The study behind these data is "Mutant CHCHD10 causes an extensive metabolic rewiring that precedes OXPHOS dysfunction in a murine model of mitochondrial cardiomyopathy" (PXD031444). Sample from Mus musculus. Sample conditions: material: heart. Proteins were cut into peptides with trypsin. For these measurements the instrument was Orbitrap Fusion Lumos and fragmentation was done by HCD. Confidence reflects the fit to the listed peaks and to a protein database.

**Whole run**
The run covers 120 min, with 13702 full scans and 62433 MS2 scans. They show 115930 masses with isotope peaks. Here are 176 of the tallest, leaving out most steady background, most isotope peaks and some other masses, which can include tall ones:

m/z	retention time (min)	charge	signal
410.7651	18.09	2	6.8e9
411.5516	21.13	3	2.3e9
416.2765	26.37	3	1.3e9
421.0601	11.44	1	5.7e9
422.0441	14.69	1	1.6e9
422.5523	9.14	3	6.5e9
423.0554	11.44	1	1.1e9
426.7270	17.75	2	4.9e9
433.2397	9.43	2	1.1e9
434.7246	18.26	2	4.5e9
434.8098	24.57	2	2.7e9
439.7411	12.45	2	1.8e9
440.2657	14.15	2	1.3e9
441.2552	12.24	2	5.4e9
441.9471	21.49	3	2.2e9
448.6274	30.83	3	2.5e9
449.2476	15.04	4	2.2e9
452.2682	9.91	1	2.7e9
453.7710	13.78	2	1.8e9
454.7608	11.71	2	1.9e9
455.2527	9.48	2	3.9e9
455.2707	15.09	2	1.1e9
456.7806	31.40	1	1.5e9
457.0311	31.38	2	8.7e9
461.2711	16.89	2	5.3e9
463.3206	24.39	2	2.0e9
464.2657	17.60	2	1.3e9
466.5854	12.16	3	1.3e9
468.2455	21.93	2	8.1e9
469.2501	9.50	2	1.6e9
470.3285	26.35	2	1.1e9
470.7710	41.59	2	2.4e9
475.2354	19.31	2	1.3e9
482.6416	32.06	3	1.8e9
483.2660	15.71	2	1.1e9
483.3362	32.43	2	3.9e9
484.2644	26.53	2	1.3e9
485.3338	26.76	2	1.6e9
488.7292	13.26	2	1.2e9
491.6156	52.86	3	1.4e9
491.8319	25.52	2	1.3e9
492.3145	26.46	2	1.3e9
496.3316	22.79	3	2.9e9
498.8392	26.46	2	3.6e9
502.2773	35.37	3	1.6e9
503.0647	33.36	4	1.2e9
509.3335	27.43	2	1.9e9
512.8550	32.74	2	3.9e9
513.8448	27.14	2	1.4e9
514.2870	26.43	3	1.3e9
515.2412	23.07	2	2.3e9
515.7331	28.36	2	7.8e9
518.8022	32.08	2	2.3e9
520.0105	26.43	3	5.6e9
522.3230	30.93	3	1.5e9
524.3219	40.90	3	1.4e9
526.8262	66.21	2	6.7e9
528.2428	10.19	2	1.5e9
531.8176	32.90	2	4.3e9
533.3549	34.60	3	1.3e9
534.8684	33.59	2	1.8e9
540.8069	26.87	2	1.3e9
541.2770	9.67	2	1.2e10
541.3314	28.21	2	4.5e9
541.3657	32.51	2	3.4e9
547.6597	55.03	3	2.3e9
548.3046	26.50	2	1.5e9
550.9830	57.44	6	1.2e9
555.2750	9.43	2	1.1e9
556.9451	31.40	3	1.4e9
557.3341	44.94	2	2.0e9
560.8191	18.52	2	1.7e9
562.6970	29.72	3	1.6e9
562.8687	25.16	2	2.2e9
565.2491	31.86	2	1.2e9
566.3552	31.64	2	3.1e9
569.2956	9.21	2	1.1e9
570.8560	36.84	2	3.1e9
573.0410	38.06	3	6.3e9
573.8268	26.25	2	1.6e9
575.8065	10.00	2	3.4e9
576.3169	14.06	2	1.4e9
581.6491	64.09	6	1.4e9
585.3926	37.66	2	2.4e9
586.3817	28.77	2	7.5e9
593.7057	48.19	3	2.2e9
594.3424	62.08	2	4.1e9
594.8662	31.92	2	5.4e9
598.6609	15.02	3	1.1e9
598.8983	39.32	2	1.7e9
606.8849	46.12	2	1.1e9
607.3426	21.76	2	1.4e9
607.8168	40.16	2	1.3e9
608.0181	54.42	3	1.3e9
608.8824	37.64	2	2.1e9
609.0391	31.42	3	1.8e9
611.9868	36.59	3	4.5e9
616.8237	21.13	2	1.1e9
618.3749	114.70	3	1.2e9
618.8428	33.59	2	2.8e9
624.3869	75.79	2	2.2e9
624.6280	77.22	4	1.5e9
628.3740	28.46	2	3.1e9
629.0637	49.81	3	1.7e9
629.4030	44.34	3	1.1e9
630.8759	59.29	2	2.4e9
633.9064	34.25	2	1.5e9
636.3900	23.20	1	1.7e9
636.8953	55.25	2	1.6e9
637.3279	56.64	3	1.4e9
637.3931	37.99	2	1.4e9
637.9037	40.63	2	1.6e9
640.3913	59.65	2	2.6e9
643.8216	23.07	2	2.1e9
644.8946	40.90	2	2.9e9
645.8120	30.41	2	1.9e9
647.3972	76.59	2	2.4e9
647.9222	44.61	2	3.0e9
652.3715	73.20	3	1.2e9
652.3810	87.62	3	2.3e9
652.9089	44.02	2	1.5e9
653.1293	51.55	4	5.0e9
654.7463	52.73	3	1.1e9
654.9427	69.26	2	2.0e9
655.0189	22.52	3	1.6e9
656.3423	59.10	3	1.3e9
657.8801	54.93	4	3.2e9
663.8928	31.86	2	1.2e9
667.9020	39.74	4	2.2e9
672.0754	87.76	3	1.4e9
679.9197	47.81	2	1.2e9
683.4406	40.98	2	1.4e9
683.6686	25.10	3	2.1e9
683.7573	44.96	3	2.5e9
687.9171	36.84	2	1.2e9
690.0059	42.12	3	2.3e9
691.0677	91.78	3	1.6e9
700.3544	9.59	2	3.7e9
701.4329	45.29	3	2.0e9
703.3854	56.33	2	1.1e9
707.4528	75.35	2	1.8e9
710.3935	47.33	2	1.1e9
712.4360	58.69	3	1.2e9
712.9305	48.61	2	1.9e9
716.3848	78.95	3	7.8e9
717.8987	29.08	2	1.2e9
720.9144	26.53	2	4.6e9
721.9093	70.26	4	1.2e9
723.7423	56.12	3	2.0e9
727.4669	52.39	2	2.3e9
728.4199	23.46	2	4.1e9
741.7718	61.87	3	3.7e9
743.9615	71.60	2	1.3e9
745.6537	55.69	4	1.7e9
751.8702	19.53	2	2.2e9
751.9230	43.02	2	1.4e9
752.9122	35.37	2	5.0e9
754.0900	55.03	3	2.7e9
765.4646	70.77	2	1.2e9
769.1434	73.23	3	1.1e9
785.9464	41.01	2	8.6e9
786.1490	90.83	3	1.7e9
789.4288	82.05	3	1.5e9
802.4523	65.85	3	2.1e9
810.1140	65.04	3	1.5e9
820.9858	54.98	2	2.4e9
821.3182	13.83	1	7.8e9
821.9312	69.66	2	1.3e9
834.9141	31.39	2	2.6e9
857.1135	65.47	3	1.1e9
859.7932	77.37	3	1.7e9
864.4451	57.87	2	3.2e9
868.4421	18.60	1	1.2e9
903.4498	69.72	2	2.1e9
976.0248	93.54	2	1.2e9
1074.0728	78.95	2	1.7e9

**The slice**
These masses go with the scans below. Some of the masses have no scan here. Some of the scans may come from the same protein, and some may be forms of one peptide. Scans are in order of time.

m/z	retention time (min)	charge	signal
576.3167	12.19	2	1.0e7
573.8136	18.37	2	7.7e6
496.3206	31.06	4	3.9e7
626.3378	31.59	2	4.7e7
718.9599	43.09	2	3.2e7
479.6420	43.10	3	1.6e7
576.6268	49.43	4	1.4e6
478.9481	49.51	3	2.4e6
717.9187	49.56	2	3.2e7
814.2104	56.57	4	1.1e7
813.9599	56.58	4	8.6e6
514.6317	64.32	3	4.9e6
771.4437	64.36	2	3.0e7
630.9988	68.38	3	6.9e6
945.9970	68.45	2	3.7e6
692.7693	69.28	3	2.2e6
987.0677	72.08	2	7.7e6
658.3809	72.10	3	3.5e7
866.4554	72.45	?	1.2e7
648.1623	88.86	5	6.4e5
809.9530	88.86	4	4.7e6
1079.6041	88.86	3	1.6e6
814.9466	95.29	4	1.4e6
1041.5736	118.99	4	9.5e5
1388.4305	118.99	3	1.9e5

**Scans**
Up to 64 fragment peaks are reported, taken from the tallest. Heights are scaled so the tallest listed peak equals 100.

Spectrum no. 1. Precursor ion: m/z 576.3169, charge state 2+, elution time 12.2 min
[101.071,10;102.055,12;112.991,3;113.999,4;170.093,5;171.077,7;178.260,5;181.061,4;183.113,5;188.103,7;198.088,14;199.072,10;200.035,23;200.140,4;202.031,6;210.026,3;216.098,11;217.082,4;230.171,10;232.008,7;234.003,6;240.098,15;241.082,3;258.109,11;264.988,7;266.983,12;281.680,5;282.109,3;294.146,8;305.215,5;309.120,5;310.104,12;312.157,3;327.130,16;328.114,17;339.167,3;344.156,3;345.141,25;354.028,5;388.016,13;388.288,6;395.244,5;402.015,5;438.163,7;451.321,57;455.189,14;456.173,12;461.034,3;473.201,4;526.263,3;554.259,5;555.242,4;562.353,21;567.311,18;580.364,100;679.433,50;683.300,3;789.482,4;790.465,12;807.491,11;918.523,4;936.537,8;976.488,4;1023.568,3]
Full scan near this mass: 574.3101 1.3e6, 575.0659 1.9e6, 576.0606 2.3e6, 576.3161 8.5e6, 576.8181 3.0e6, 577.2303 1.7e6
Candidate sequences:
* QSEQVEK[TMTpro]: 0.99
Protein: Clathrin light chain B (Cltb, Q6IRU5)
Assigned peaks: 101.07 -> a1, 102.06 -> imm(E), 188.10 -> a2, 198.09 -> b2-18, 199.07 -> b2-17, 216.10 -> b2, 217.08 -> int(SE), 240.10 -> int(EQ-18), 258.11 -> int(EQ), 305.22 -> cleaved tag, 327.13 -> b3-18, 328.11 -> b3-17, 345.14 -> b3, 395.24 -> y4-18(2+), 451.32 -> y1, 455.19 -> b4-18, 456.17 -> b4-17, 473.20 -> b4, 554.26 -> b5-18, 555.24 -> b5-17, 562.35 -> y2-18, 567.31 -> precursor-18(2+), 580.36 -> y2, 679.43 -> y3, 683.30 -> b6-18, 789.48 -> y4-18, 790.47 -> y4-17, 807.49 -> y4, 918.52 -> y5-18, 936.54 -> y5, 1023.57 -> y6

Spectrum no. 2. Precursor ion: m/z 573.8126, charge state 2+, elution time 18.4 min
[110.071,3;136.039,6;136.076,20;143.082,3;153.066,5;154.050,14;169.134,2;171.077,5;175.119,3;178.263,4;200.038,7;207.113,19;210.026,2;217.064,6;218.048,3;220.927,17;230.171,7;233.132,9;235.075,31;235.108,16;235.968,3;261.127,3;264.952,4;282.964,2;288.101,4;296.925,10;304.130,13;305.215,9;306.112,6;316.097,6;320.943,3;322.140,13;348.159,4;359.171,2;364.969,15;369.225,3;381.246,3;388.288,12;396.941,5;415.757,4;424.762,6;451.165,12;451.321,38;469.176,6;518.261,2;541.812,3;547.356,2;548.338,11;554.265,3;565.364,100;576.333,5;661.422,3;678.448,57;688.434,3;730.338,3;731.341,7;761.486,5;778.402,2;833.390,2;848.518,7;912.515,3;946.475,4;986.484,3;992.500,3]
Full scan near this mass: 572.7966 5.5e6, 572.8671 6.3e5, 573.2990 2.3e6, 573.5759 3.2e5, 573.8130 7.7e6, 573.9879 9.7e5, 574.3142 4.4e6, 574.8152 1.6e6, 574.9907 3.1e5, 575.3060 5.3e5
Candidate sequences:
* YASM[Oxidation]INK[TMTpro]: 0.98
Protein: NADH dehydrogenase [ubiquinone] 1 alpha subcomplex subunit 3 (Ndufa3, Q9CQ91)
Assigned peaks: 136.08 -> imm(Y), 207.11 -> a2, 217.06 -> int(SM[Oxidation]-18), 233.13 -> int(M[Oxidation]I-28), 235.08 -> int(SM[Oxidation]), 235.11 -> b2, 261.13 -> int(M[Oxidation]I), 288.10 -> int(ASM[Oxidation]-18), 304.13 -> b3-18, 305.22 -> cleaved tag, 306.11 -> int(ASM[Oxidation]), 322.14 -> b3, 348.16 -> int(SM[Oxidation]I), 451.17 -> b4-18, 451.32 -> y1, 469.18 -> b4, 518.26 -> b5-64, 541.81 -> precursor-64(2+), 547.36 -> y2-18, 548.34 -> y2-17, 565.36 -> y2, 661.42 -> y3-17, 678.45 -> y3, 761.49 -> y4-64, 848.52 -> y5-64, 912.52 -> y5

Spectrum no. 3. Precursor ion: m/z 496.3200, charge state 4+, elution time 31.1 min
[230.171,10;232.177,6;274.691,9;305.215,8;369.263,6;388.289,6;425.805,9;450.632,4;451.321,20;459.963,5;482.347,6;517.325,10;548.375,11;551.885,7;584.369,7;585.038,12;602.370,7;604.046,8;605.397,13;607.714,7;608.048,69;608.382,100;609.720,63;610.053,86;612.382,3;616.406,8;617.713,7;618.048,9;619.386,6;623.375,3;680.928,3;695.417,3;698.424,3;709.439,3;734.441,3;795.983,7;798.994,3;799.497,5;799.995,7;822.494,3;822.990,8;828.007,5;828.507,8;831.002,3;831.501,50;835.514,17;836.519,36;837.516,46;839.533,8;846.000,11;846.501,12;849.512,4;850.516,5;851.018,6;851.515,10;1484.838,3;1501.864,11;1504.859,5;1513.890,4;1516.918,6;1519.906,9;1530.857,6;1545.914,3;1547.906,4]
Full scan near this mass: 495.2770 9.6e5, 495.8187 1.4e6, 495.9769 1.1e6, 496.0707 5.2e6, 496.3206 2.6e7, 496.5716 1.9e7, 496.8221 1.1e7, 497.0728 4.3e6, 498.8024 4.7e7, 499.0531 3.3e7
Candidate sequences:
* [TMTpro]-K[TMTpro]ILREEGPK[TMTpro]: 0.90
Protein: Electrogenic aspartate/glutamate antiporter SLC25A13, mitochondrial (Slc25a13, Q9QXX4)
Assigned peaks: 274.69 -> y2(2+), 305.22 -> cleaved tag, 369.26 -> b1(2+), 425.81 -> b2(2+), 451.32 -> y1, 459.96 -> b6(3+), 482.35 -> b3(2+), 548.38 -> y2, 551.89 -> b4-17(2+), 605.40 -> y3, 616.41 -> b5-17(2+), 623.38 -> y8(2+), 680.93 -> b6-17(2+), 709.44 -> b7-17(2+), 734.44 -> y4

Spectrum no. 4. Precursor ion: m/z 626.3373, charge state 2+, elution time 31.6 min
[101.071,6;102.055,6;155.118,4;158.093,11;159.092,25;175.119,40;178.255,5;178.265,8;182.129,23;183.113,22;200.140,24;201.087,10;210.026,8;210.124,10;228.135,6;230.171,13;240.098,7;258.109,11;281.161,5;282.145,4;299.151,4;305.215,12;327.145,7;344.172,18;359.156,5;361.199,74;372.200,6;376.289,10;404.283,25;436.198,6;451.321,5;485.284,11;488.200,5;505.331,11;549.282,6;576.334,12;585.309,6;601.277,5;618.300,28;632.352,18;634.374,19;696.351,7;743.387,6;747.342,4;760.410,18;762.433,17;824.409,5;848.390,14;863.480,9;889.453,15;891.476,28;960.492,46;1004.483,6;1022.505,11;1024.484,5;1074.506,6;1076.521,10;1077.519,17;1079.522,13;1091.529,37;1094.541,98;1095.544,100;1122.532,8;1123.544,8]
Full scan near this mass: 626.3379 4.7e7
Candidate sequences:
* [TMTpro]-VTEQEWR: 0.99
Protein: Clathrin light chain B (Cltb, Q6IRU5)
Assigned peaks: 101.07 -> imm(Q), 102.06 -> imm(E), 158.09 -> y1-17, 159.09 -> imm(W), 175.12 -> y1, 305.22 -> cleaved tag, 344.17 -> y2-17, 359.16 -> int(TEQ), 361.20 -> y2, 376.29 -> a1, 404.28 -> b1, 488.20 -> int(TEQE), 505.33 -> b2, 601.28 -> y4-17, 618.30 -> y4, 634.37 -> b3, 747.34 -> y5, 762.43 -> b4, 848.39 -> y6, 863.48 -> a5, 891.48 -> b5

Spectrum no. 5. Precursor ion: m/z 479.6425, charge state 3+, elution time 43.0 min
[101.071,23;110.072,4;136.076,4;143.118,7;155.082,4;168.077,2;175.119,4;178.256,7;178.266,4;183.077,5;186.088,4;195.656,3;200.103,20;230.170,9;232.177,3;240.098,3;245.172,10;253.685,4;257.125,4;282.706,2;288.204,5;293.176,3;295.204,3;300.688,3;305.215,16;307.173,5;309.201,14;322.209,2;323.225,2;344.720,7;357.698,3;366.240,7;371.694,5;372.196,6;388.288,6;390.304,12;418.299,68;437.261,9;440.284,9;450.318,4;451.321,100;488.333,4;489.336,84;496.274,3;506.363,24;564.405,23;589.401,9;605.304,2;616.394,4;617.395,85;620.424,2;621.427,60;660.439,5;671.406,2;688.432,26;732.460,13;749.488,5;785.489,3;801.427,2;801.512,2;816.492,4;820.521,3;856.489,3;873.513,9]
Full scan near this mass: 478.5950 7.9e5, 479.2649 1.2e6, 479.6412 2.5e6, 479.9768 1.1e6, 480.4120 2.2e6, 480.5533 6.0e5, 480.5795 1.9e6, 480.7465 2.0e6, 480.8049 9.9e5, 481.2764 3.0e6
Candidate sequences:
* [TMTpro]-IAQAQGLK[TMTpro]: 0.99
Protein: Adenosine 5'-monophosphoramidase HINT2 (Hint2, Q9D0S9)
Assigned peaks: 101.07 -> imm(Q), 186.09 -> int(QG), 200.10 -> int(AQ), 257.13 -> int(AQG), 282.71 -> y2(2+), 305.22 -> cleaved tag, 390.30 -> a1, 418.30 -> b1, 451.32 -> y1, 489.34 -> b2, 564.41 -> y2, 589.40 -> a3, 617.40 -> b3, 621.43 -> y3, 660.44 -> a4, 671.41 -> b4-17, 688.43 -> b4, 732.46 -> y4-17, 749.49 -> y4, 816.49 -> b5, 820.52 -> y5, 856.49 -> b6-17, 873.51 -> b6

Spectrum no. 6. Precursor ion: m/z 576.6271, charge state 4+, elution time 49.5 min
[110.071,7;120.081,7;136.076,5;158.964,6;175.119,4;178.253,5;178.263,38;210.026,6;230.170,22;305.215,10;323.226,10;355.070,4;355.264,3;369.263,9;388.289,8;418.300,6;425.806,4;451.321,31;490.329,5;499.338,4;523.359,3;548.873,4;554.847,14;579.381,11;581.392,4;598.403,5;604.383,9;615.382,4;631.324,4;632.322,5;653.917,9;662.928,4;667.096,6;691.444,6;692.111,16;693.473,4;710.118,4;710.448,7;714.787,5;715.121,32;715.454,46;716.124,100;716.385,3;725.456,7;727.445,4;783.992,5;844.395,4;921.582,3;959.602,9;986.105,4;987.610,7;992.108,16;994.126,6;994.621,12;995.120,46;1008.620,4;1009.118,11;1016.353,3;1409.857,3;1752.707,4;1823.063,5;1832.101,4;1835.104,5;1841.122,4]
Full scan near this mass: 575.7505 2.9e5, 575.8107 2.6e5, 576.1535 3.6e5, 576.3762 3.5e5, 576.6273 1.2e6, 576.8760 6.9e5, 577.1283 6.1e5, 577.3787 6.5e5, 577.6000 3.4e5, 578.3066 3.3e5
Candidate sequences:
* [TMTpro]-K[TMTpro]LEEVVNK[TMTpro]K[TMTpro]: 0.99
Protein: Zinc finger CCCH domain-containing protein 15 (Zc3h15, Q3TIV5)
Assigned peaks: 305.22 -> cleaved tag, 369.26 -> b1(2+), 425.81 -> b2(2+), 451.32 -> y1, 490.33 -> b3(2+), 499.34 -> y3(2+), 548.87 -> y4(2+), 554.85 -> b4(2+), 598.40 -> y5(2+), 604.38 -> b5(2+), 653.92 -> b6(2+), 662.93 -> y6(2+), 727.45 -> y7(2+), 783.99 -> y8(2+)

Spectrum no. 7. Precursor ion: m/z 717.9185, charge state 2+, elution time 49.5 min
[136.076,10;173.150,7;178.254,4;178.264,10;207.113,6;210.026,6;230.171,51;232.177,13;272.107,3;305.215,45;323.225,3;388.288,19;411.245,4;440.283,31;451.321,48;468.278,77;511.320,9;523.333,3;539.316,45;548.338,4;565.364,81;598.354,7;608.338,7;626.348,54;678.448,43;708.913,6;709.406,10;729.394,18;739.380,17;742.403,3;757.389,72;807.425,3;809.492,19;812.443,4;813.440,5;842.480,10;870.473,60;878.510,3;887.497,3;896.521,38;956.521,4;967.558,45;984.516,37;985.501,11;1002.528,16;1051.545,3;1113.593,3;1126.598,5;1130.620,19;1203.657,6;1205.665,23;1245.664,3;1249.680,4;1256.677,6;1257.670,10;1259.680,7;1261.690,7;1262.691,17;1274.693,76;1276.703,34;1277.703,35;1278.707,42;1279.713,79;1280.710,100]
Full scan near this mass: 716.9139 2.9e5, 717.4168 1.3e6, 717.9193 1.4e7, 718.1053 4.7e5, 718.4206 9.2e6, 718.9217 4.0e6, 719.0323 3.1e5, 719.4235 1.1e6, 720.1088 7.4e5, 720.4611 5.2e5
Against scan 2, the neutral mass is about 288.21 Da heavier. The peaks in common include that scan's y1, y2 and y3. Moved by the same mass: that scan's b4 to 757.39.
Candidate sequences:
* [TMTpro]-YASMINK[TMTpro]: 0.99
Protein: NADH dehydrogenase [ubiquinone] 1 alpha subcomplex subunit 3 (Ndufa3, Q9CQ91)
Assigned peaks: 136.08 -> imm(Y), 305.22 -> cleaved tag, 440.28 -> a1, 451.32 -> y1, 468.28 -> b1, 511.32 -> a2, 539.32 -> b2, 548.34 -> y2-17, 565.36 -> y2, 598.35 -> a3, 608.34 -> b3-18, 626.35 -> b3, 678.45 -> y3, 708.91 -> precursor-18(2+), 709.41 -> precursor-17(2+), 729.39 -> a4, 739.38 -> b4-18, 757.39 -> b4, 809.49 -> y4, 842.48 -> a5, 870.47 -> b5, 878.51 -> y5-18, 896.52 -> y5, 956.52 -> a6, 967.56 -> y6, 984.52 -> b6

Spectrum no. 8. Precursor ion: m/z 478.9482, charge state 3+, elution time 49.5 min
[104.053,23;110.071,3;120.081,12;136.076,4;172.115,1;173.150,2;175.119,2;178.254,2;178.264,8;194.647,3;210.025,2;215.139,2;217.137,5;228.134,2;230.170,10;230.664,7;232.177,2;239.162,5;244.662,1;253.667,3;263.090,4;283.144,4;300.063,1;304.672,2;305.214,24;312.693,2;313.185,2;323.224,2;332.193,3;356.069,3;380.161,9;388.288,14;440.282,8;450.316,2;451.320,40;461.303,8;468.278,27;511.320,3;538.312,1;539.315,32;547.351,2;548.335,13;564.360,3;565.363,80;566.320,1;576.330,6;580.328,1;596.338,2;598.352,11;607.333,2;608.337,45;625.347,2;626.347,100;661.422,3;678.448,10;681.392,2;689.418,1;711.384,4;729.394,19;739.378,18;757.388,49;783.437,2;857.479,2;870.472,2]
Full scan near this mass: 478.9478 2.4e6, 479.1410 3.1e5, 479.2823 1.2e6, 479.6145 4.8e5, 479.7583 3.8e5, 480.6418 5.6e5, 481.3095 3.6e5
Same neutral mass as scan 7, in a different charge state and at about the same time. Shared peaks include scan 7's b1, b2, b3, b4, b5, y1, y2 and y3.
Candidate sequences:
* [TMTpro]-YASMINK[TMTpro]: 0.98
Protein: NADH dehydrogenase [ubiquinone] 1 alpha subcomplex subunit 3 (Ndufa3, Q9CQ91)
Assigned peaks: 104.05 -> imm(M), 136.08 -> imm(Y), 228.13 -> int(IN), 305.21 -> cleaved tag, 440.28 -> a1, 451.32 -> y1, 468.28 -> b1, 511.32 -> a2, 539.32 -> b2, 547.35 -> y2-18, 548.34 -> y2-17, 565.36 -> y2, 598.35 -> a3, 608.34 -> b3-18, 626.35 -> b3, 661.42 -> y3-17, 678.45 -> y3, 729.39 -> a4, 739.38 -> b4-18, 757.39 -> b4, 870.47 -> b5

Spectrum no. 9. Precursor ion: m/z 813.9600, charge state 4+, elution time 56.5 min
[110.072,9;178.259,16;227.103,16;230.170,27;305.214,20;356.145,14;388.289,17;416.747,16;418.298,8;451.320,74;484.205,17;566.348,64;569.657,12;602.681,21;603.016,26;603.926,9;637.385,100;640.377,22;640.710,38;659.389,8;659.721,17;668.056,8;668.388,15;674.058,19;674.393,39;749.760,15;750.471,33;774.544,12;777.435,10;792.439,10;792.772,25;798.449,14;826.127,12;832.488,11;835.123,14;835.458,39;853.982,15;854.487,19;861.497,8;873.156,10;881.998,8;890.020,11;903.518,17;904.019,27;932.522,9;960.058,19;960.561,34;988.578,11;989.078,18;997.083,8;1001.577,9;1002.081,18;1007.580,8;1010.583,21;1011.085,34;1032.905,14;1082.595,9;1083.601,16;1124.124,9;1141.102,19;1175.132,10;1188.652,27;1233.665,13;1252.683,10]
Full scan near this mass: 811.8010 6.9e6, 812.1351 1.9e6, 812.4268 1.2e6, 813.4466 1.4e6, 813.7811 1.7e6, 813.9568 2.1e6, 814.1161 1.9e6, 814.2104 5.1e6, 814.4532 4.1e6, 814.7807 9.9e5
Candidate sequences:
* [TMTpro]-RLEEPEESK[TMTpro]VLTPEEQLADK[TMTpro]: 0.99
Protein: Eukaryotic translation initiation factor 3 subunit J-A (Eif3j1, Q3UGC7) (or a close relative)
Assigned peaks: 227.10 -> int(EP), 305.21 -> cleaved tag, 356.15 -> int(EEP), 416.75 -> b4(2+), 451.32 -> y1, 484.21 -> int(PEEQ), 566.35 -> y2, 569.66 -> b9(3+), 602.68 -> b10(3+), 603.02 -> b10(3+) iso1, 637.39 -> y3, 640.38 -> b11(3+), 640.71 -> b11(3+) iso1, 674.06 -> b12(3+), 674.39 -> b12(3+) iso1, 750.47 -> y4, 792.44 -> b15(3+), 792.77 -> b15(3+) iso1, 832.49 -> b4, 835.12 -> b16(3+), 835.46 -> b16(3+) iso1, 853.98 -> b9(2+), 854.49 -> b9(2+) iso1, 861.50 -> y5-17, 903.52 -> b10(2+), 904.02 -> b10(2+) iso1, 960.06 -> b11(2+), 960.56 -> b11(2+) iso1, 1001.58 -> b12-18(2+), 1002.08 -> b12-18(2+) iso1, 1007.58 -> y6, 1010.58 -> b12(2+), 1011.09 -> b12(2+) iso1, 1233.67 -> y8

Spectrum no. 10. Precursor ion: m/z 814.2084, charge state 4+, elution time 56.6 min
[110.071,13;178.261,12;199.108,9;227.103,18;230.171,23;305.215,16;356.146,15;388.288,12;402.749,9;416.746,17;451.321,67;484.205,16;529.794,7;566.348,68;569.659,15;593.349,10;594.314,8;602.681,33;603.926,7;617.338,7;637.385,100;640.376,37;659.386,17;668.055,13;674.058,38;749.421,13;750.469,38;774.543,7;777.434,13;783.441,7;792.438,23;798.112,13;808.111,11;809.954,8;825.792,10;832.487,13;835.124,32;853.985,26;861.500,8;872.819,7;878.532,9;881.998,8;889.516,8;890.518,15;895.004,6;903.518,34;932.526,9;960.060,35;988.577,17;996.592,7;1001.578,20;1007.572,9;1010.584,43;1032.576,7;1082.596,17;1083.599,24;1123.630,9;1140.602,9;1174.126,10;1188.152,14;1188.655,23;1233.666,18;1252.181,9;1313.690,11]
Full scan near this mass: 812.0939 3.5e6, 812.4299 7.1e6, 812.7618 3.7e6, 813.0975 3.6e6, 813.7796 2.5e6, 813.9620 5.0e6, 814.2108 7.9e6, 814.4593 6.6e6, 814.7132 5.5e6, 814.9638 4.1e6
Candidate sequences:
* [TMTpro]-RLEEPEESK[TMTpro]VLTPEEQLADK[TMTpro] via the M+1 peak: 0.99
Protein: Eukaryotic translation initiation factor 3 subunit J-A (Eif3j1, Q3UGC7) (or a close relative)
Assigned peaks: 199.11 -> int(TP), 227.10 -> int(EP), 305.22 -> cleaved tag, 356.15 -> int(EEP), 416.75 -> b4(2+), 451.32 -> y1, 484.21 -> int(PEEQ), 529.79 -> b6(2+), 566.35 -> y2, 569.66 -> b9(3+), 594.31 -> b7(2+), 602.68 -> b10(3+), 617.34 -> y8(2+), 637.39 -> y3, 640.38 -> b11(3+), 674.06 -> b12(3+), 749.42 -> b14(3+), 750.47 -> y4, 792.44 -> b15(3+), 832.49 -> b4, 835.12 -> b16(3+), 853.99 -> b9(2+), 861.50 -> y5-17, 872.82 -> b17(3+), 878.53 -> y5, 895.00 -> b10-17(2+), 903.52 -> b10(2+), 960.06 -> b11(2+), 1001.58 -> b12-18(2+), 1007.57 -> y6, 1010.58 -> b12(2+), 1123.63 -> b14(2+), 1188.15 -> b15(2+), 1188.66 -> b15(2+) iso1, 1233.67 -> y8, 1252.18 -> b16(2+)

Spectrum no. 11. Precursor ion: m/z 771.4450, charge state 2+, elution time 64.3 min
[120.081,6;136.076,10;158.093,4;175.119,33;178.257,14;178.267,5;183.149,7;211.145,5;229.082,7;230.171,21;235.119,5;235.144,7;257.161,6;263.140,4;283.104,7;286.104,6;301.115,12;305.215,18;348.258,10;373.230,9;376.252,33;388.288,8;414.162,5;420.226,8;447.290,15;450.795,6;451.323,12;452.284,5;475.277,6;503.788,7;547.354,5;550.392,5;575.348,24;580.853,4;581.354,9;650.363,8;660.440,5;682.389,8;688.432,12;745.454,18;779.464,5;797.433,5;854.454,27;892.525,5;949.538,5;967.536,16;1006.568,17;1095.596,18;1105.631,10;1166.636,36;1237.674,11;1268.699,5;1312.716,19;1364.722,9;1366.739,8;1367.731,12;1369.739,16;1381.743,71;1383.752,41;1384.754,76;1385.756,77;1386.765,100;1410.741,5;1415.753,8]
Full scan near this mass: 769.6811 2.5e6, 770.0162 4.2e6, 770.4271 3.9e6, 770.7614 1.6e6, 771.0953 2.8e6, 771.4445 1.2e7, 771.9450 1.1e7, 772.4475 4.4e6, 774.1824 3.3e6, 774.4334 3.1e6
Candidate sequences:
* [TMTpro]-AAQLGFGGVYVR: 0.99
Protein: Isobutyryl-CoA dehydrogenase, mitochondrial (Acad8, Q9D7B6)
Assigned peaks: 120.08 -> imm(F), 136.08 -> imm(Y), 158.09 -> y1-17, 175.12 -> y1, 257.16 -> y2-17, 305.22 -> cleaved tag, 348.26 -> a1, 376.25 -> b1, 420.23 -> y3-17, 447.29 -> b2, 547.35 -> a3, 575.35 -> b3, 650.36 -> y6, 660.44 -> a4, 688.43 -> b4, 745.45 -> b5, 797.43 -> y7, 854.45 -> y8, 892.53 -> b6, 949.54 -> b7, 967.54 -> y9, 1006.57 -> b8, 1095.60 -> y10, 1105.63 -> b9, 1166.64 -> y11, 1268.70 -> b10

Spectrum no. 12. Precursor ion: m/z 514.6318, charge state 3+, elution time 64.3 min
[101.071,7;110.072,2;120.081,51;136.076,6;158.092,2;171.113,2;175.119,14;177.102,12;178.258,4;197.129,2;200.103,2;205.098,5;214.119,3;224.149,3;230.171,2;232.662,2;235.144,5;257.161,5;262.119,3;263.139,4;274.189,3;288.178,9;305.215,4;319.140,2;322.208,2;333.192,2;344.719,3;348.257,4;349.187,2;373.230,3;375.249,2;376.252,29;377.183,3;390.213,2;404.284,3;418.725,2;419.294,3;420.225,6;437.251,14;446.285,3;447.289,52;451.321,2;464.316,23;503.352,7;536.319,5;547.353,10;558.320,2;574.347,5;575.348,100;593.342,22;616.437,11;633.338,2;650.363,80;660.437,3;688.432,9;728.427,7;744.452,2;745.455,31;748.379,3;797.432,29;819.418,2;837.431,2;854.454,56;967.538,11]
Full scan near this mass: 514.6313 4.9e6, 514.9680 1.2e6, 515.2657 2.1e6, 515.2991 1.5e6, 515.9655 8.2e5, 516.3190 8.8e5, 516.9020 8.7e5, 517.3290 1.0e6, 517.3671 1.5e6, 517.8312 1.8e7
The same neutral mass as scan 11, in a different charge state and at about the same time. Shared peaks include scan 11's b3, b4, b5, y1, y6, y7, y8 and y9.
Candidate sequences:
* [TMTpro]-AAQLGFGGVYVR: 0.99
Protein: Isobutyryl-CoA dehydrogenase, mitochondrial (Acad8, Q9D7B6)
Assigned peaks: 101.07 -> imm(Q), 120.08 -> imm(F), 136.08 -> imm(Y), 158.09 -> y1-17, 171.11 -> int(LG), 175.12 -> y1, 177.10 -> int(GF-28), 200.10 -> int(AQ), 205.10 -> int(GF), 214.12 -> int(GGV), 235.14 -> int(VY-28), 257.16 -> y2-17, 262.12 -> int(GFG), 263.14 -> int(VY), 274.19 -> y2, 305.22 -> cleaved tag, 319.14 -> int(GFGG), 348.26 -> a1, 376.25 -> b1, 377.18 -> int(GGVY), 419.29 -> a2, 420.23 -> y3-17, 437.25 -> y3, 447.29 -> b2, 536.32 -> y4, 547.35 -> a3, 558.32 -> b3-17, 575.35 -> b3, 593.34 -> y5, 633.34 -> y6-17, 650.36 -> y6, 660.44 -> a4, 688.43 -> b4, 728.43 -> b5-17, 745.46 -> b5, 797.43 -> y7, 837.43 -> y8-17, 854.45 -> y8, 967.54 -> y9

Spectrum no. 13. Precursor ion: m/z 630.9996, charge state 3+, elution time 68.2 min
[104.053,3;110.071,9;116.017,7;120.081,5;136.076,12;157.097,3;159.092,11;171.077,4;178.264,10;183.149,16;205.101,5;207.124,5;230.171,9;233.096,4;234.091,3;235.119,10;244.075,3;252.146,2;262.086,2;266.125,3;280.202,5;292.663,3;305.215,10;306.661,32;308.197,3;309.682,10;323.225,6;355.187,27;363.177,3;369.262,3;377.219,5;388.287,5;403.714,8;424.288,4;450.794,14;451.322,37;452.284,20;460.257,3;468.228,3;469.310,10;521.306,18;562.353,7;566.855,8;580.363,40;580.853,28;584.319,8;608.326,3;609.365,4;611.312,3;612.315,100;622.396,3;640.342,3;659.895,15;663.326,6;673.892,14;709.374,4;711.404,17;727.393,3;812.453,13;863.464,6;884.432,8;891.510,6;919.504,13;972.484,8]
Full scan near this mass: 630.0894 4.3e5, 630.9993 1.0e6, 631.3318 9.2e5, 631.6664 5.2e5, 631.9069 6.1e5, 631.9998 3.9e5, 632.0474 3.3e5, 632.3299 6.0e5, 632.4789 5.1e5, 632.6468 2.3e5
Candidate sequences:
* [TMTpro]-FC[Carbamidomethyl]PPLC[Carbamidomethyl]TMEK[TMTpro]: 0.99
Protein: Isobutyryl-CoA dehydrogenase, mitochondrial (Acad8, Q9D7B6)
Assigned peaks: 104.05 -> imm(M), 120.08 -> imm(F), 205.10 -> int(TM-28), 233.10 -> int(TM), 234.09 -> int(C[Carbamidomethyl]T-28), 244.08 -> int(C[Carbamidomethyl]T-18), 262.09 -> int(C[Carbamidomethyl]T), 305.22 -> cleaved tag, 308.20 -> int(PPL), 424.29 -> a1, 451.32 -> y1, 452.28 -> b1, 468.23 -> int(C[Carbamidomethyl]PPL), 562.35 -> y2-18, 580.36 -> y2, 584.32 -> a2, 612.32 -> b2, 640.34 -> y8(2+), 709.37 -> b3, 711.40 -> y3, 812.45 -> y4, 891.51 -> a5, 919.50 -> b5, 972.48 -> y5

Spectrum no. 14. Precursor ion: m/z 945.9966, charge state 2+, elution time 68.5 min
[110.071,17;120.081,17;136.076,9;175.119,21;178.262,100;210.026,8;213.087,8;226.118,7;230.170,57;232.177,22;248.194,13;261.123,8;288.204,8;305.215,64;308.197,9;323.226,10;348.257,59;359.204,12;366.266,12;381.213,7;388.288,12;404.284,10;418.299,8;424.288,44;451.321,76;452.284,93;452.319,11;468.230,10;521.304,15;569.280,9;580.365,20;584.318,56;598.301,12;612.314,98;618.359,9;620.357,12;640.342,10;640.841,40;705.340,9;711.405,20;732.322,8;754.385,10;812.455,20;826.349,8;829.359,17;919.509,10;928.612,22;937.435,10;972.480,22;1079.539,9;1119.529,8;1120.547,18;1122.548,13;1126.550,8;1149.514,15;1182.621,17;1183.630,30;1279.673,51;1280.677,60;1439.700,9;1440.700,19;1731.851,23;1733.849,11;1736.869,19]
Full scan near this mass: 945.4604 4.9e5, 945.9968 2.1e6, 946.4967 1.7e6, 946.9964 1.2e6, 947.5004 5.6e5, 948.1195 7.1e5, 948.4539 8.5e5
Same neutral mass as scan 13, in a different charge state and at about the same time. The peaks in common include that scan's b2, b5, y1, y2, y3, y4, y5 and y8(2+).
Candidate sequences:
* [TMTpro]-FC[Carbamidomethyl]PPLC[Carbamidomethyl]TMEK[TMTpro]: 0.99
Protein: Isobutyryl-CoA dehydrogenase, mitochondrial (Acad8, Q9D7B6)
Assigned peaks: 120.08 -> imm(F), 305.22 -> cleaved tag, 308.20 -> int(PPL), 424.29 -> a1, 451.32 -> y1, 452.28 -> b1, 468.23 -> int(C[Carbamidomethyl]PPL), 569.28 -> int(PPLC[Carbamidomethyl]T), 580.37 -> y2, 584.32 -> a2, 612.31 -> b2, 640.34 -> y8(2+), 711.41 -> y3, 812.46 -> y4, 919.51 -> b5, 972.48 -> y5, 1079.54 -> b6, 1182.62 -> y7, 1279.67 -> y8, 1280.68 -> y8 iso1, 1439.70 -> y9

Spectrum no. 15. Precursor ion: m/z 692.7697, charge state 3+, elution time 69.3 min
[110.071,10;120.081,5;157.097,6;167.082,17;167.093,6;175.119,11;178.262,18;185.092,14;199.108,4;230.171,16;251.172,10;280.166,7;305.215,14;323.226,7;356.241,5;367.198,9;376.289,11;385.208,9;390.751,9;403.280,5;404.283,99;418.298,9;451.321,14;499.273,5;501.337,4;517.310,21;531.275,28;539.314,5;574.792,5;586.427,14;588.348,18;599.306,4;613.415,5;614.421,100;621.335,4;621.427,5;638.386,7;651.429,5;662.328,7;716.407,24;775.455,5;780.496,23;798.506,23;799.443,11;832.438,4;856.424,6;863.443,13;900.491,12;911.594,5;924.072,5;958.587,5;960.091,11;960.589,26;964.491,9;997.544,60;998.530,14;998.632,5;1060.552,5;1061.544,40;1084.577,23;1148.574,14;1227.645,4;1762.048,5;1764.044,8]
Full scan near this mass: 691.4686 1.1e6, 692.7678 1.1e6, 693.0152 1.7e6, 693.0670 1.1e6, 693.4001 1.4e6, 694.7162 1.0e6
Candidate sequences:
* [TMTpro]-IIEDK[TMTpro]TFGLK[TMTpro]: 0.90
Protein: Zinc finger CCCH domain-containing protein 15 (Zc3h15, Q3TIV5)
Assigned peaks: 120.08 -> imm(F), 305.22 -> cleaved tag, 418.30 -> b1, 451.32 -> y1, 621.43 -> y3, 651.43 -> y6(2+), 775.46 -> b4

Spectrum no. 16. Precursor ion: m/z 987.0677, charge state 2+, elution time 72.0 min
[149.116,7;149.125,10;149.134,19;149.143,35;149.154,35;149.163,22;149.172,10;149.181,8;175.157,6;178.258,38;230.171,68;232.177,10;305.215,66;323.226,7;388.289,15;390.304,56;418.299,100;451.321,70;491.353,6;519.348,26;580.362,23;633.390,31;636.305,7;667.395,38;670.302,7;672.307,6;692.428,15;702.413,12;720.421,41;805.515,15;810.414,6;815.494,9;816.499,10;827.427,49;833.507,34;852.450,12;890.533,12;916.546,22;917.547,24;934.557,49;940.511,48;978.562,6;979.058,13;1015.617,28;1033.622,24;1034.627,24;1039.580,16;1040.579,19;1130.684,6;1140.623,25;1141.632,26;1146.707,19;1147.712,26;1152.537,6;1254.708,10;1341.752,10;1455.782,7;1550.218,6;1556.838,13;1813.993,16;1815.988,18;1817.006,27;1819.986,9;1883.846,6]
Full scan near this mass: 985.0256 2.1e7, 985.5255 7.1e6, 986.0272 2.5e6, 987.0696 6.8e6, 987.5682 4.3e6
Candidate sequences:
* [TMTpro]-ITNSLTVLC[Carbamidomethyl]SEK[TMTpro]: 0.99
Protein: Eukaryotic translation initiation factor 3 subunit J-A (Eif3j1, Q3UGC7) (or a close relative)
Assigned peaks: 305.22 -> cleaved tag, 390.30 -> a1, 418.30 -> b1, 451.32 -> y1, 491.35 -> a2, 519.35 -> b2, 580.36 -> y2, 633.39 -> b3, 667.40 -> y3, 692.43 -> a4, 702.41 -> b4-18, 720.42 -> b4, 805.52 -> a5, 815.49 -> b5-18, 827.43 -> y4, 833.51 -> b5, 916.55 -> b6-18, 917.55 -> b6-18 iso1, 934.56 -> b6, 940.51 -> y5, 978.56 -> precursor-17(2+), 979.06 -> precursor-17(2+) iso1, 1015.62 -> b7-18, 1033.62 -> b7, 1034.63 -> b7 iso1, 1039.58 -> y6, 1040.58 -> y6 iso1, 1140.62 -> y7, 1141.63 -> y7 iso1, 1146.71 -> b8, 1147.71 -> b8 iso1

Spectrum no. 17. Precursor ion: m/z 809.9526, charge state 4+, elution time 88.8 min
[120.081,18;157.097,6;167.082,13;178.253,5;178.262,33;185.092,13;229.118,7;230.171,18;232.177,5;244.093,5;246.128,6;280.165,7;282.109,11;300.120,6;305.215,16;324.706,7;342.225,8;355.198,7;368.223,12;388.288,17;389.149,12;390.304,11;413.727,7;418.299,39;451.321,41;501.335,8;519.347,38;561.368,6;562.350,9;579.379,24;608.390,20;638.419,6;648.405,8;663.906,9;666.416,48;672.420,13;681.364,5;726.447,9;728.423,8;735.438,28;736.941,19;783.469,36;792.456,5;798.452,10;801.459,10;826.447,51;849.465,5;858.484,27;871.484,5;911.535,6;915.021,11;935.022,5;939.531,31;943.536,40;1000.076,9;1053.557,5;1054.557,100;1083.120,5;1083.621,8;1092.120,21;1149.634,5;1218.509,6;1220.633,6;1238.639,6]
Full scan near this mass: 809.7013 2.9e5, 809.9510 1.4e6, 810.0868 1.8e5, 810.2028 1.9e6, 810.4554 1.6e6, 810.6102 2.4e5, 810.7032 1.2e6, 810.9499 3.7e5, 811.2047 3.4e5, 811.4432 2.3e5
Candidate sequences:
* [TMTpro]-ITFC[Carbamidomethyl]IDPSLGLNEEQK[TMTpro]GFQK[TMTpro]: 0.99
Protein: Isobutyryl-CoA dehydrogenase, mitochondrial (Acad8, Q9D7B6)
Assigned peaks: 120.08 -> imm(F), 157.10 -> int(PS-28), 167.08 -> int(PS-18), 185.09 -> int(PS), 229.12 -> int(ID), 244.09 -> int(NE), 282.11 -> int(DPS-18), 300.12 -> int(DPS), 305.22 -> cleaved tag, 355.20 -> int(PSLG), 389.15 -> int(C[Carbamidomethyl]ID), 390.30 -> a1, 418.30 -> b1, 451.32 -> y1, 501.34 -> b2-18, 519.35 -> b2, 561.37 -> y2-18, 562.35 -> y2-17, 579.38 -> y2, 608.39 -> y5(2+), 638.42 -> a3, 648.41 -> b3-18, 663.91 -> y6-17(2+), 666.42 -> b3, 672.42 -> y6(2+), 726.45 -> y3, 728.42 -> y14(3+), 736.94 -> y7(2+), 783.47 -> y4, 792.46 -> y8-18(2+), 798.45 -> a4, 801.46 -> y8(2+), 826.45 -> b4, 858.48 -> y9(2+), 911.54 -> a5, 915.02 -> y10(2+), 935.02 -> y11-17(2+), 939.53 -> b5, 943.54 -> y11(2+), 1000.08 -> y12(2+), 1054.56 -> b6, 1083.12 -> y14-18(2+), 1083.62 -> y14-18(2+) iso1, 1092.12 -> y14(2+), 1149.63 -> y15(2+), 1220.63 -> b8-18, 1238.64 -> b8

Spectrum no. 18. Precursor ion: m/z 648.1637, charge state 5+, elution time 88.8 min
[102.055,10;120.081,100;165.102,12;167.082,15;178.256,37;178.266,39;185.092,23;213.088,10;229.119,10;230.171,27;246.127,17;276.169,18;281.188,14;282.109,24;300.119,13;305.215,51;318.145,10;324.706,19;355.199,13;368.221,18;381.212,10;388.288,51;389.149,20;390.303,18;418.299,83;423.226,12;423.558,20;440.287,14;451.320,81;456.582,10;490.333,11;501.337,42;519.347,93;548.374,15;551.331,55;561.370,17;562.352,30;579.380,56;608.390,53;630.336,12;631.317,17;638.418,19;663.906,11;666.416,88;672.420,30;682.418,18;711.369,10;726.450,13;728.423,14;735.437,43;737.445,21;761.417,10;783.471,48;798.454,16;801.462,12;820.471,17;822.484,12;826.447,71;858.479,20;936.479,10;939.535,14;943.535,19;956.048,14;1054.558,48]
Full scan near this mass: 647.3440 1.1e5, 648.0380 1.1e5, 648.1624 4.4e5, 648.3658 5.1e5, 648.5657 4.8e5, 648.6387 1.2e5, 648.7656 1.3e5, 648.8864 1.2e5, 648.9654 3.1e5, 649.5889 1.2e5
Same neutral mass as scan 17, in a different charge state and at about the same time. Recurring here: scan 17's y3, y4, y5(2+), y6(2+), y8(2+), y9(2+), y11(2+) and y14(3+).
Candidate sequences:
* [TMTpro]-ITFC[Carbamidomethyl]IDPSLGLNEEQK[TMTpro]GFQK[TMTpro]: 0.99
Protein: Isobutyryl-CoA dehydrogenase, mitochondrial (Acad8, Q9D7B6)
Assigned peaks: 102.06 -> imm(E), 120.08 -> imm(F), 167.08 -> int(PS-18), 185.09 -> int(PS), 213.09 -> int(DP), 229.12 -> int(ID), 282.11 -> int(DPS-18), 300.12 -> int(DPS), 305.22 -> cleaved tag, 355.20 -> int(PSLG), 389.15 -> int(C[Carbamidomethyl]ID), 390.30 -> a1, 418.30 -> b1, 451.32 -> y1, 490.33 -> int(K[TMTpro]G), 501.34 -> b2-18, 519.35 -> b2, 561.37 -> y2-18, 562.35 -> y2-17, 579.38 -> y2, 608.39 -> y5(2+), 638.42 -> a3, 663.91 -> y6-17(2+), 666.42 -> b3, 672.42 -> y6(2+), 726.45 -> y3, 728.42 -> y14(3+), 783.47 -> y4, 798.45 -> a4, 801.46 -> y8(2+), 826.45 -> b4, 858.48 -> y9(2+), 939.54 -> b5, 943.54 -> y11(2+), 1054.56 -> b6

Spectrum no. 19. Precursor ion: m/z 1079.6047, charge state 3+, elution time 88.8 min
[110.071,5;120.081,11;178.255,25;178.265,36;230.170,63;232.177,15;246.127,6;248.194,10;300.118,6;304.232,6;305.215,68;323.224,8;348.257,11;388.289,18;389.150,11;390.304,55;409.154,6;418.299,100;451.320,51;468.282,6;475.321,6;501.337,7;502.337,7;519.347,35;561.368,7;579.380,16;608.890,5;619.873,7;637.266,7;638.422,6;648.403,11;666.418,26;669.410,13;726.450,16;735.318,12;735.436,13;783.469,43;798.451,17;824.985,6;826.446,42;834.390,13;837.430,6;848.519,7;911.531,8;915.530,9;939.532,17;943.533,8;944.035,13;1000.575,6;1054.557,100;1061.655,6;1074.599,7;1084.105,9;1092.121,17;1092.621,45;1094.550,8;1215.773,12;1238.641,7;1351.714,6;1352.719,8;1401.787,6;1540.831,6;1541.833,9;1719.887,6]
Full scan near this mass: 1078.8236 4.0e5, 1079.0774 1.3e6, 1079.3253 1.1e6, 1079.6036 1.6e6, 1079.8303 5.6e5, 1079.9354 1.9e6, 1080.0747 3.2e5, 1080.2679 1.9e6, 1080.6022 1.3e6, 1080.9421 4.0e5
Same neutral mass as scan 18, in a different charge state and at about the same time. The peaks in common include scan 18's b4, b5, b6, y1, y2, y3, y4 and y11(2+).
Candidate sequences:
* [TMTpro]-ITFC[Carbamidomethyl]IDPSLGLNEEQK[TMTpro]GFQK[TMTpro]: 0.99
Protein: Isobutyryl-CoA dehydrogenase, mitochondrial (Acad8, Q9D7B6)
Assigned peaks: 120.08 -> imm(F), 300.12 -> int(DPS), 305.22 -> cleaved tag, 389.15 -> int(C[Carbamidomethyl]ID), 390.30 -> a1, 409.15 -> int(TFC[Carbamidomethyl]), 418.30 -> b1, 451.32 -> y1, 468.28 -> int(PSLGL), 501.34 -> b2-18, 519.35 -> b2, 561.37 -> y2-18, 579.38 -> y2, 638.42 -> a3, 648.40 -> b3-18, 666.42 -> b3, 726.45 -> y3, 783.47 -> y4, 798.45 -> a4, 826.45 -> b4, 911.53 -> a5, 939.53 -> b5, 943.53 -> y11(2+), 944.04 -> y11(2+) iso1, 1054.56 -> b6, 1092.12 -> y14(2+), 1215.77 -> y5, 1238.64 -> b8, 1351.71 -> b9, 1352.72 -> b9 iso1

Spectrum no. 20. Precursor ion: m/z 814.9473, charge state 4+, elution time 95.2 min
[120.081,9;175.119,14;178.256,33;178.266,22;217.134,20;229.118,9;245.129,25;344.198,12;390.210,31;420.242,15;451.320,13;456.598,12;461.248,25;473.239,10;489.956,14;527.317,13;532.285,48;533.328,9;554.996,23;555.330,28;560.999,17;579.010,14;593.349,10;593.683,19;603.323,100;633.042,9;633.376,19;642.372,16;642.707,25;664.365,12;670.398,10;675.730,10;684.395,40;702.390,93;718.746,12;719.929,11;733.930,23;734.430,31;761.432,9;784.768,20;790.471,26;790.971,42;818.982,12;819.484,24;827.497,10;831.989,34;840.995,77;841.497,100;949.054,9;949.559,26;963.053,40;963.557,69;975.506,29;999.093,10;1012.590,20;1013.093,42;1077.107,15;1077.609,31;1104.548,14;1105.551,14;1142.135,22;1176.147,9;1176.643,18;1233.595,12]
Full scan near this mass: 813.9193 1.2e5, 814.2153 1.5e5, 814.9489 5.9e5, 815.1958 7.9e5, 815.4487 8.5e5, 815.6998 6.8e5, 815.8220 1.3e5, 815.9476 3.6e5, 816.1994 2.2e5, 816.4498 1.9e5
Candidate sequences:
* [TMTpro]-DIMVTIRPHVLTPFVEEC[Carbamidomethyl]LVAAAGGTR: 0.99
Protein: Electrogenic aspartate/glutamate antiporter SLC25A13, mitochondrial (Slc25a13, Q9QXX4)
Assigned peaks: 120.08 -> imm(F), 175.12 -> y1, 217.13 -> int(PF-28), 229.12 -> int(VE), 245.13 -> int(PF), 344.20 -> int(PFV), 390.21 -> y4, 420.24 -> b1, 456.60 -> b9(3+), 461.25 -> y5, 473.24 -> int(PFVE), 527.32 -> b11(3+), 532.29 -> y6, 533.33 -> b2, 561.00 -> b12(3+), 593.35 -> b13(3+), 593.68 -> b13(3+) iso1, 603.32 -> y7, 642.37 -> b14(3+), 642.71 -> b14(3+) iso1, 664.37 -> b3, 684.40 -> b9(2+), 702.39 -> y8, 733.93 -> b10(2+), 734.43 -> b10(2+) iso1, 790.47 -> b11(2+), 790.97 -> b11(2+) iso1, 831.99 -> b12-18(2+), 841.00 -> b12(2+), 841.50 -> b12(2+) iso1, 963.05 -> b14(2+), 963.56 -> b14(2+) iso1, 975.51 -> y10, 1012.59 -> b15(2+), 1013.09 -> b15(2+) iso1, 1077.11 -> b16(2+), 1077.61 -> b16(2+) iso1, 1104.55 -> y11, 1105.55 -> y11 iso1, 1233.60 -> y12

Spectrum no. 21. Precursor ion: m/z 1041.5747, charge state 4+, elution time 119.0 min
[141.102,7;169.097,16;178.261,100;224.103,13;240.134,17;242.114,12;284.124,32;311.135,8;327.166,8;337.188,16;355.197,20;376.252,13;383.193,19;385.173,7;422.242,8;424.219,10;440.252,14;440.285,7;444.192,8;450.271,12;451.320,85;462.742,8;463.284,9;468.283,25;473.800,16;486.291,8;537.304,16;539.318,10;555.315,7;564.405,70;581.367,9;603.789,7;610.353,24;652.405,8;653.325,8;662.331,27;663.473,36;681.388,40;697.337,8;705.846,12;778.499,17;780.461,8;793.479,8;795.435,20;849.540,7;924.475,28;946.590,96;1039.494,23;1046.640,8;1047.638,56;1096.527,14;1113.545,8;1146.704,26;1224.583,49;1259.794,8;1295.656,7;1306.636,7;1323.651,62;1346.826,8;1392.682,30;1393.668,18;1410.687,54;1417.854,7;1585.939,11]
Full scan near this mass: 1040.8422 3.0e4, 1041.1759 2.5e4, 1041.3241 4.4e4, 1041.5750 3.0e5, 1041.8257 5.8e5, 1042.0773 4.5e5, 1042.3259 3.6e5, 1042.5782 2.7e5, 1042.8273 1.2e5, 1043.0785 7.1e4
Candidate sequences:
* [TMTpro]-ASFANEDGQVSPGSLLLAGAIAGM[Oxidation]PAASLVTPADVIK[TMTpro]: 0.98
Protein: Electrogenic aspartate/glutamate antiporter SLC25A13, mitochondrial (Slc25a13, Q9QXX4)
Assigned peaks: 141.10 -> int(PA-28), 169.10 -> int(PA), 224.10 -> int(SPG-18), 240.13 -> int(PAA), 242.11 -> int(SPG), 284.12 -> int(PAD), 327.17 -> int(PAAS), 355.20 -> int(PGSL), 376.25 -> b1, 383.19 -> int(PADV), 385.17 -> int(TPAD), 440.25 -> int(PAASL), 451.32 -> y1, 463.28 -> b2, 468.28 -> int(PGSLL), 473.80 -> y6(2+), 539.32 -> int(PAASLV), 564.41 -> y2, 581.37 -> int(PGSLLL), 610.35 -> b3, 663.47 -> y3, 681.39 -> b4, 778.50 -> y4, 793.48 -> y13(2+), 795.44 -> b5, 849.54 -> y5, 924.48 -> b6, 946.59 -> y6, 1039.49 -> b7, 1047.64 -> y7, 1096.53 -> b8, 1146.70 -> y8, 1224.58 -> b9, 1259.79 -> y9, 1295.66 -> a10, 1306.64 -> b10-17, 1323.65 -> b10, 1346.83 -> y10, 1392.68 -> b11-18, 1393.67 -> b11-17, 1410.69 -> b11, 1417.85 -> y11, 1585.94 -> y13

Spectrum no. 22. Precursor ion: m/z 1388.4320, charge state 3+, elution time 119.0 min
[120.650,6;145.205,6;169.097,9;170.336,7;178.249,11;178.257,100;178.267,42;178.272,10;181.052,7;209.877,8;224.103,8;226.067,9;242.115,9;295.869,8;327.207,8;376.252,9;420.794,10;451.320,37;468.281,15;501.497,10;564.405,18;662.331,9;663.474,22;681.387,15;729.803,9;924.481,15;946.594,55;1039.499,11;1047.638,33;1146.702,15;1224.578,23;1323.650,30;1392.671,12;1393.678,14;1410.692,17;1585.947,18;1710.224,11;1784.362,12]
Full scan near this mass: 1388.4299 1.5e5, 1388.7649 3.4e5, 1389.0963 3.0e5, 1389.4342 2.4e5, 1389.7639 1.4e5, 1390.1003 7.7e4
Same neutral mass as scan 21, at another charge and at about the same time. Recurring here: scan 21's b11, y1, y2, y3, y6, y7, y8 and y13.
Candidate sequences:
* [TMTpro]-ASFANEDGQVSPGSLLLAGAIAGM[Oxidation]PAASLVTPADVIK[TMTpro]: 0.90
Protein: Electrogenic aspartate/glutamate antiporter SLC25A13, mitochondrial (Slc25a13, Q9QXX4)
Assigned peaks: 169.10 -> int(PA), 224.10 -> int(SPG-18), 242.12 -> int(SPG), 376.25 -> b1, 451.32 -> y1, 468.28 -> int(PGSLL), 564.41 -> y2, 663.47 -> y3, 681.39 -> b4, 924.48 -> b6, 946.59 -> y6, 1039.50 -> b7, 1047.64 -> y7, 1146.70 -> y8, 1224.58 -> b9, 1323.65 -> b10, 1392.67 -> b11-18, 1393.68 -> b11-17, 1410.69 -> b11, 1585.95 -> y13

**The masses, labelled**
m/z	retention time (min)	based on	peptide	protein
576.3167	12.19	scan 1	QSEQVEK[TMTpro]	Cltb
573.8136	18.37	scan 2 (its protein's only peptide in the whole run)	YASM[Oxidation]INK[TMTpro]	Ndufa3 (rests on one peptide)
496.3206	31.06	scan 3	[TMTpro]-K[TMTpro]ILREEGPK[TMTpro]	Slc25a13
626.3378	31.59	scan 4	[TMTpro]-VTEQEWR	Cltb
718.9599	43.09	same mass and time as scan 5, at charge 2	[TMTpro]-IAQAQGLK[TMTpro]	Hint2
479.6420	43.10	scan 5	[TMTpro]-IAQAQGLK[TMTpro]	Hint2
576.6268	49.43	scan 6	[TMTpro]-K[TMTpro]LEEVVNK[TMTpro]K[TMTpro]	Zc3h15
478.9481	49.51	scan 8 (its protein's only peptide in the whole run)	[TMTpro]-YASMINK[TMTpro]	Ndufa3 (rests on one peptide)
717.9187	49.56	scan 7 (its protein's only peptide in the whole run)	[TMTpro]-YASMINK[TMTpro]	Ndufa3 (rests on one peptide)
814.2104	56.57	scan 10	[TMTpro]-RLEEPEESK[TMTpro]VLTPEEQLADK[TMTpro] via the M+1 peak	Eif3j1 (or a close relative)
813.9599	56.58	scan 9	[TMTpro]-RLEEPEESK[TMTpro]VLTPEEQLADK[TMTpro]	Eif3j1 (or a close relative)
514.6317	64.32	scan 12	[TMTpro]-AAQLGFGGVYVR	Acad8
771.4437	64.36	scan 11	[TMTpro]-AAQLGFGGVYVR	Acad8
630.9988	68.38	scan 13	[TMTpro]-FC[Carbamidomethyl]PPLC[Carbamidomethyl]TMEK[TMTpro]	Acad8
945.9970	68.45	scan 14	[TMTpro]-FC[Carbamidomethyl]PPLC[Carbamidomethyl]TMEK[TMTpro]	Acad8
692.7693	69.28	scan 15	[TMTpro]-IIEDK[TMTpro]TFGLK[TMTpro]	Zc3h15
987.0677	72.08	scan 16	[TMTpro]-ITNSLTVLC[Carbamidomethyl]SEK[TMTpro]	Eif3j1 (or a close relative)
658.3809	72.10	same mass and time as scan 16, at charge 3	[TMTpro]-ITNSLTVLC[Carbamidomethyl]SEK[TMTpro]	Eif3j1 (or a close relative)
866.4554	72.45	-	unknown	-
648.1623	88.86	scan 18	[TMTpro]-ITFC[Carbamidomethyl]IDPSLGLNEEQK[TMTpro]GFQK[TMTpro]	Acad8
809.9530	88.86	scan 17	[TMTpro]-ITFC[Carbamidomethyl]IDPSLGLNEEQK[TMTpro]GFQK[TMTpro]	Acad8
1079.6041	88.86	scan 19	[TMTpro]-ITFC[Carbamidomethyl]IDPSLGLNEEQK[TMTpro]GFQK[TMTpro]	Acad8
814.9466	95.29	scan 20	[TMTpro]-DIMVTIRPHVLTPFVEEC[Carbamidomethyl]LVAAAGGTR	Slc25a13
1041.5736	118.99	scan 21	[TMTpro]-ASFANEDGQVSPGSLLLAGAIAGM[Oxidation]PAASLVTPADVIK[TMTpro]	Slc25a13
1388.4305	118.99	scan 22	[TMTpro]-ASFANEDGQVSPGSLLLAGAIAGM[Oxidation]PAASLVTPADVIK[TMTpro]	Slc25a13

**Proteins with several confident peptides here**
- Scans 1 and 4: 2 peptides of Clathrin light chain B (Cltb, Q6IRU5). These scans cover residues 123-129 and 143-149 of its 229 residues.
- Scans 3, 20, 21 and 22: 3 peptides of Electrogenic aspartate/glutamate antiporter SLC25A13, mitochondrial (Slc25a13, Q9QXX4). These scans cover residues 185-211, 510-546 and 569-577 of its 676 residues.
- Scans 6 and 15: 2 peptides of Zinc finger CCCH domain-containing protein 15 (Zc3h15, Q3TIV5). These scans cover residues 23-32 and 157-165 of its 426 residues.
- Scans 9, 10 and 16: 2 peptides of Eukaryotic translation initiation factor 3 subunit J-A (Eif3j1, Q3UGC7). These scans cover residues 101-120 and 202-213 of its 261 residues. Each could also come from a close relative.
- Scans 11, 12, 13, 14, 17, 18 and 19: 3 peptides of Isobutyryl-CoA dehydrogenase, mitochondrial (Acad8, Q9D7B6). These scans cover residues 29-48, 79-90 and 143-152 of its 413 residues.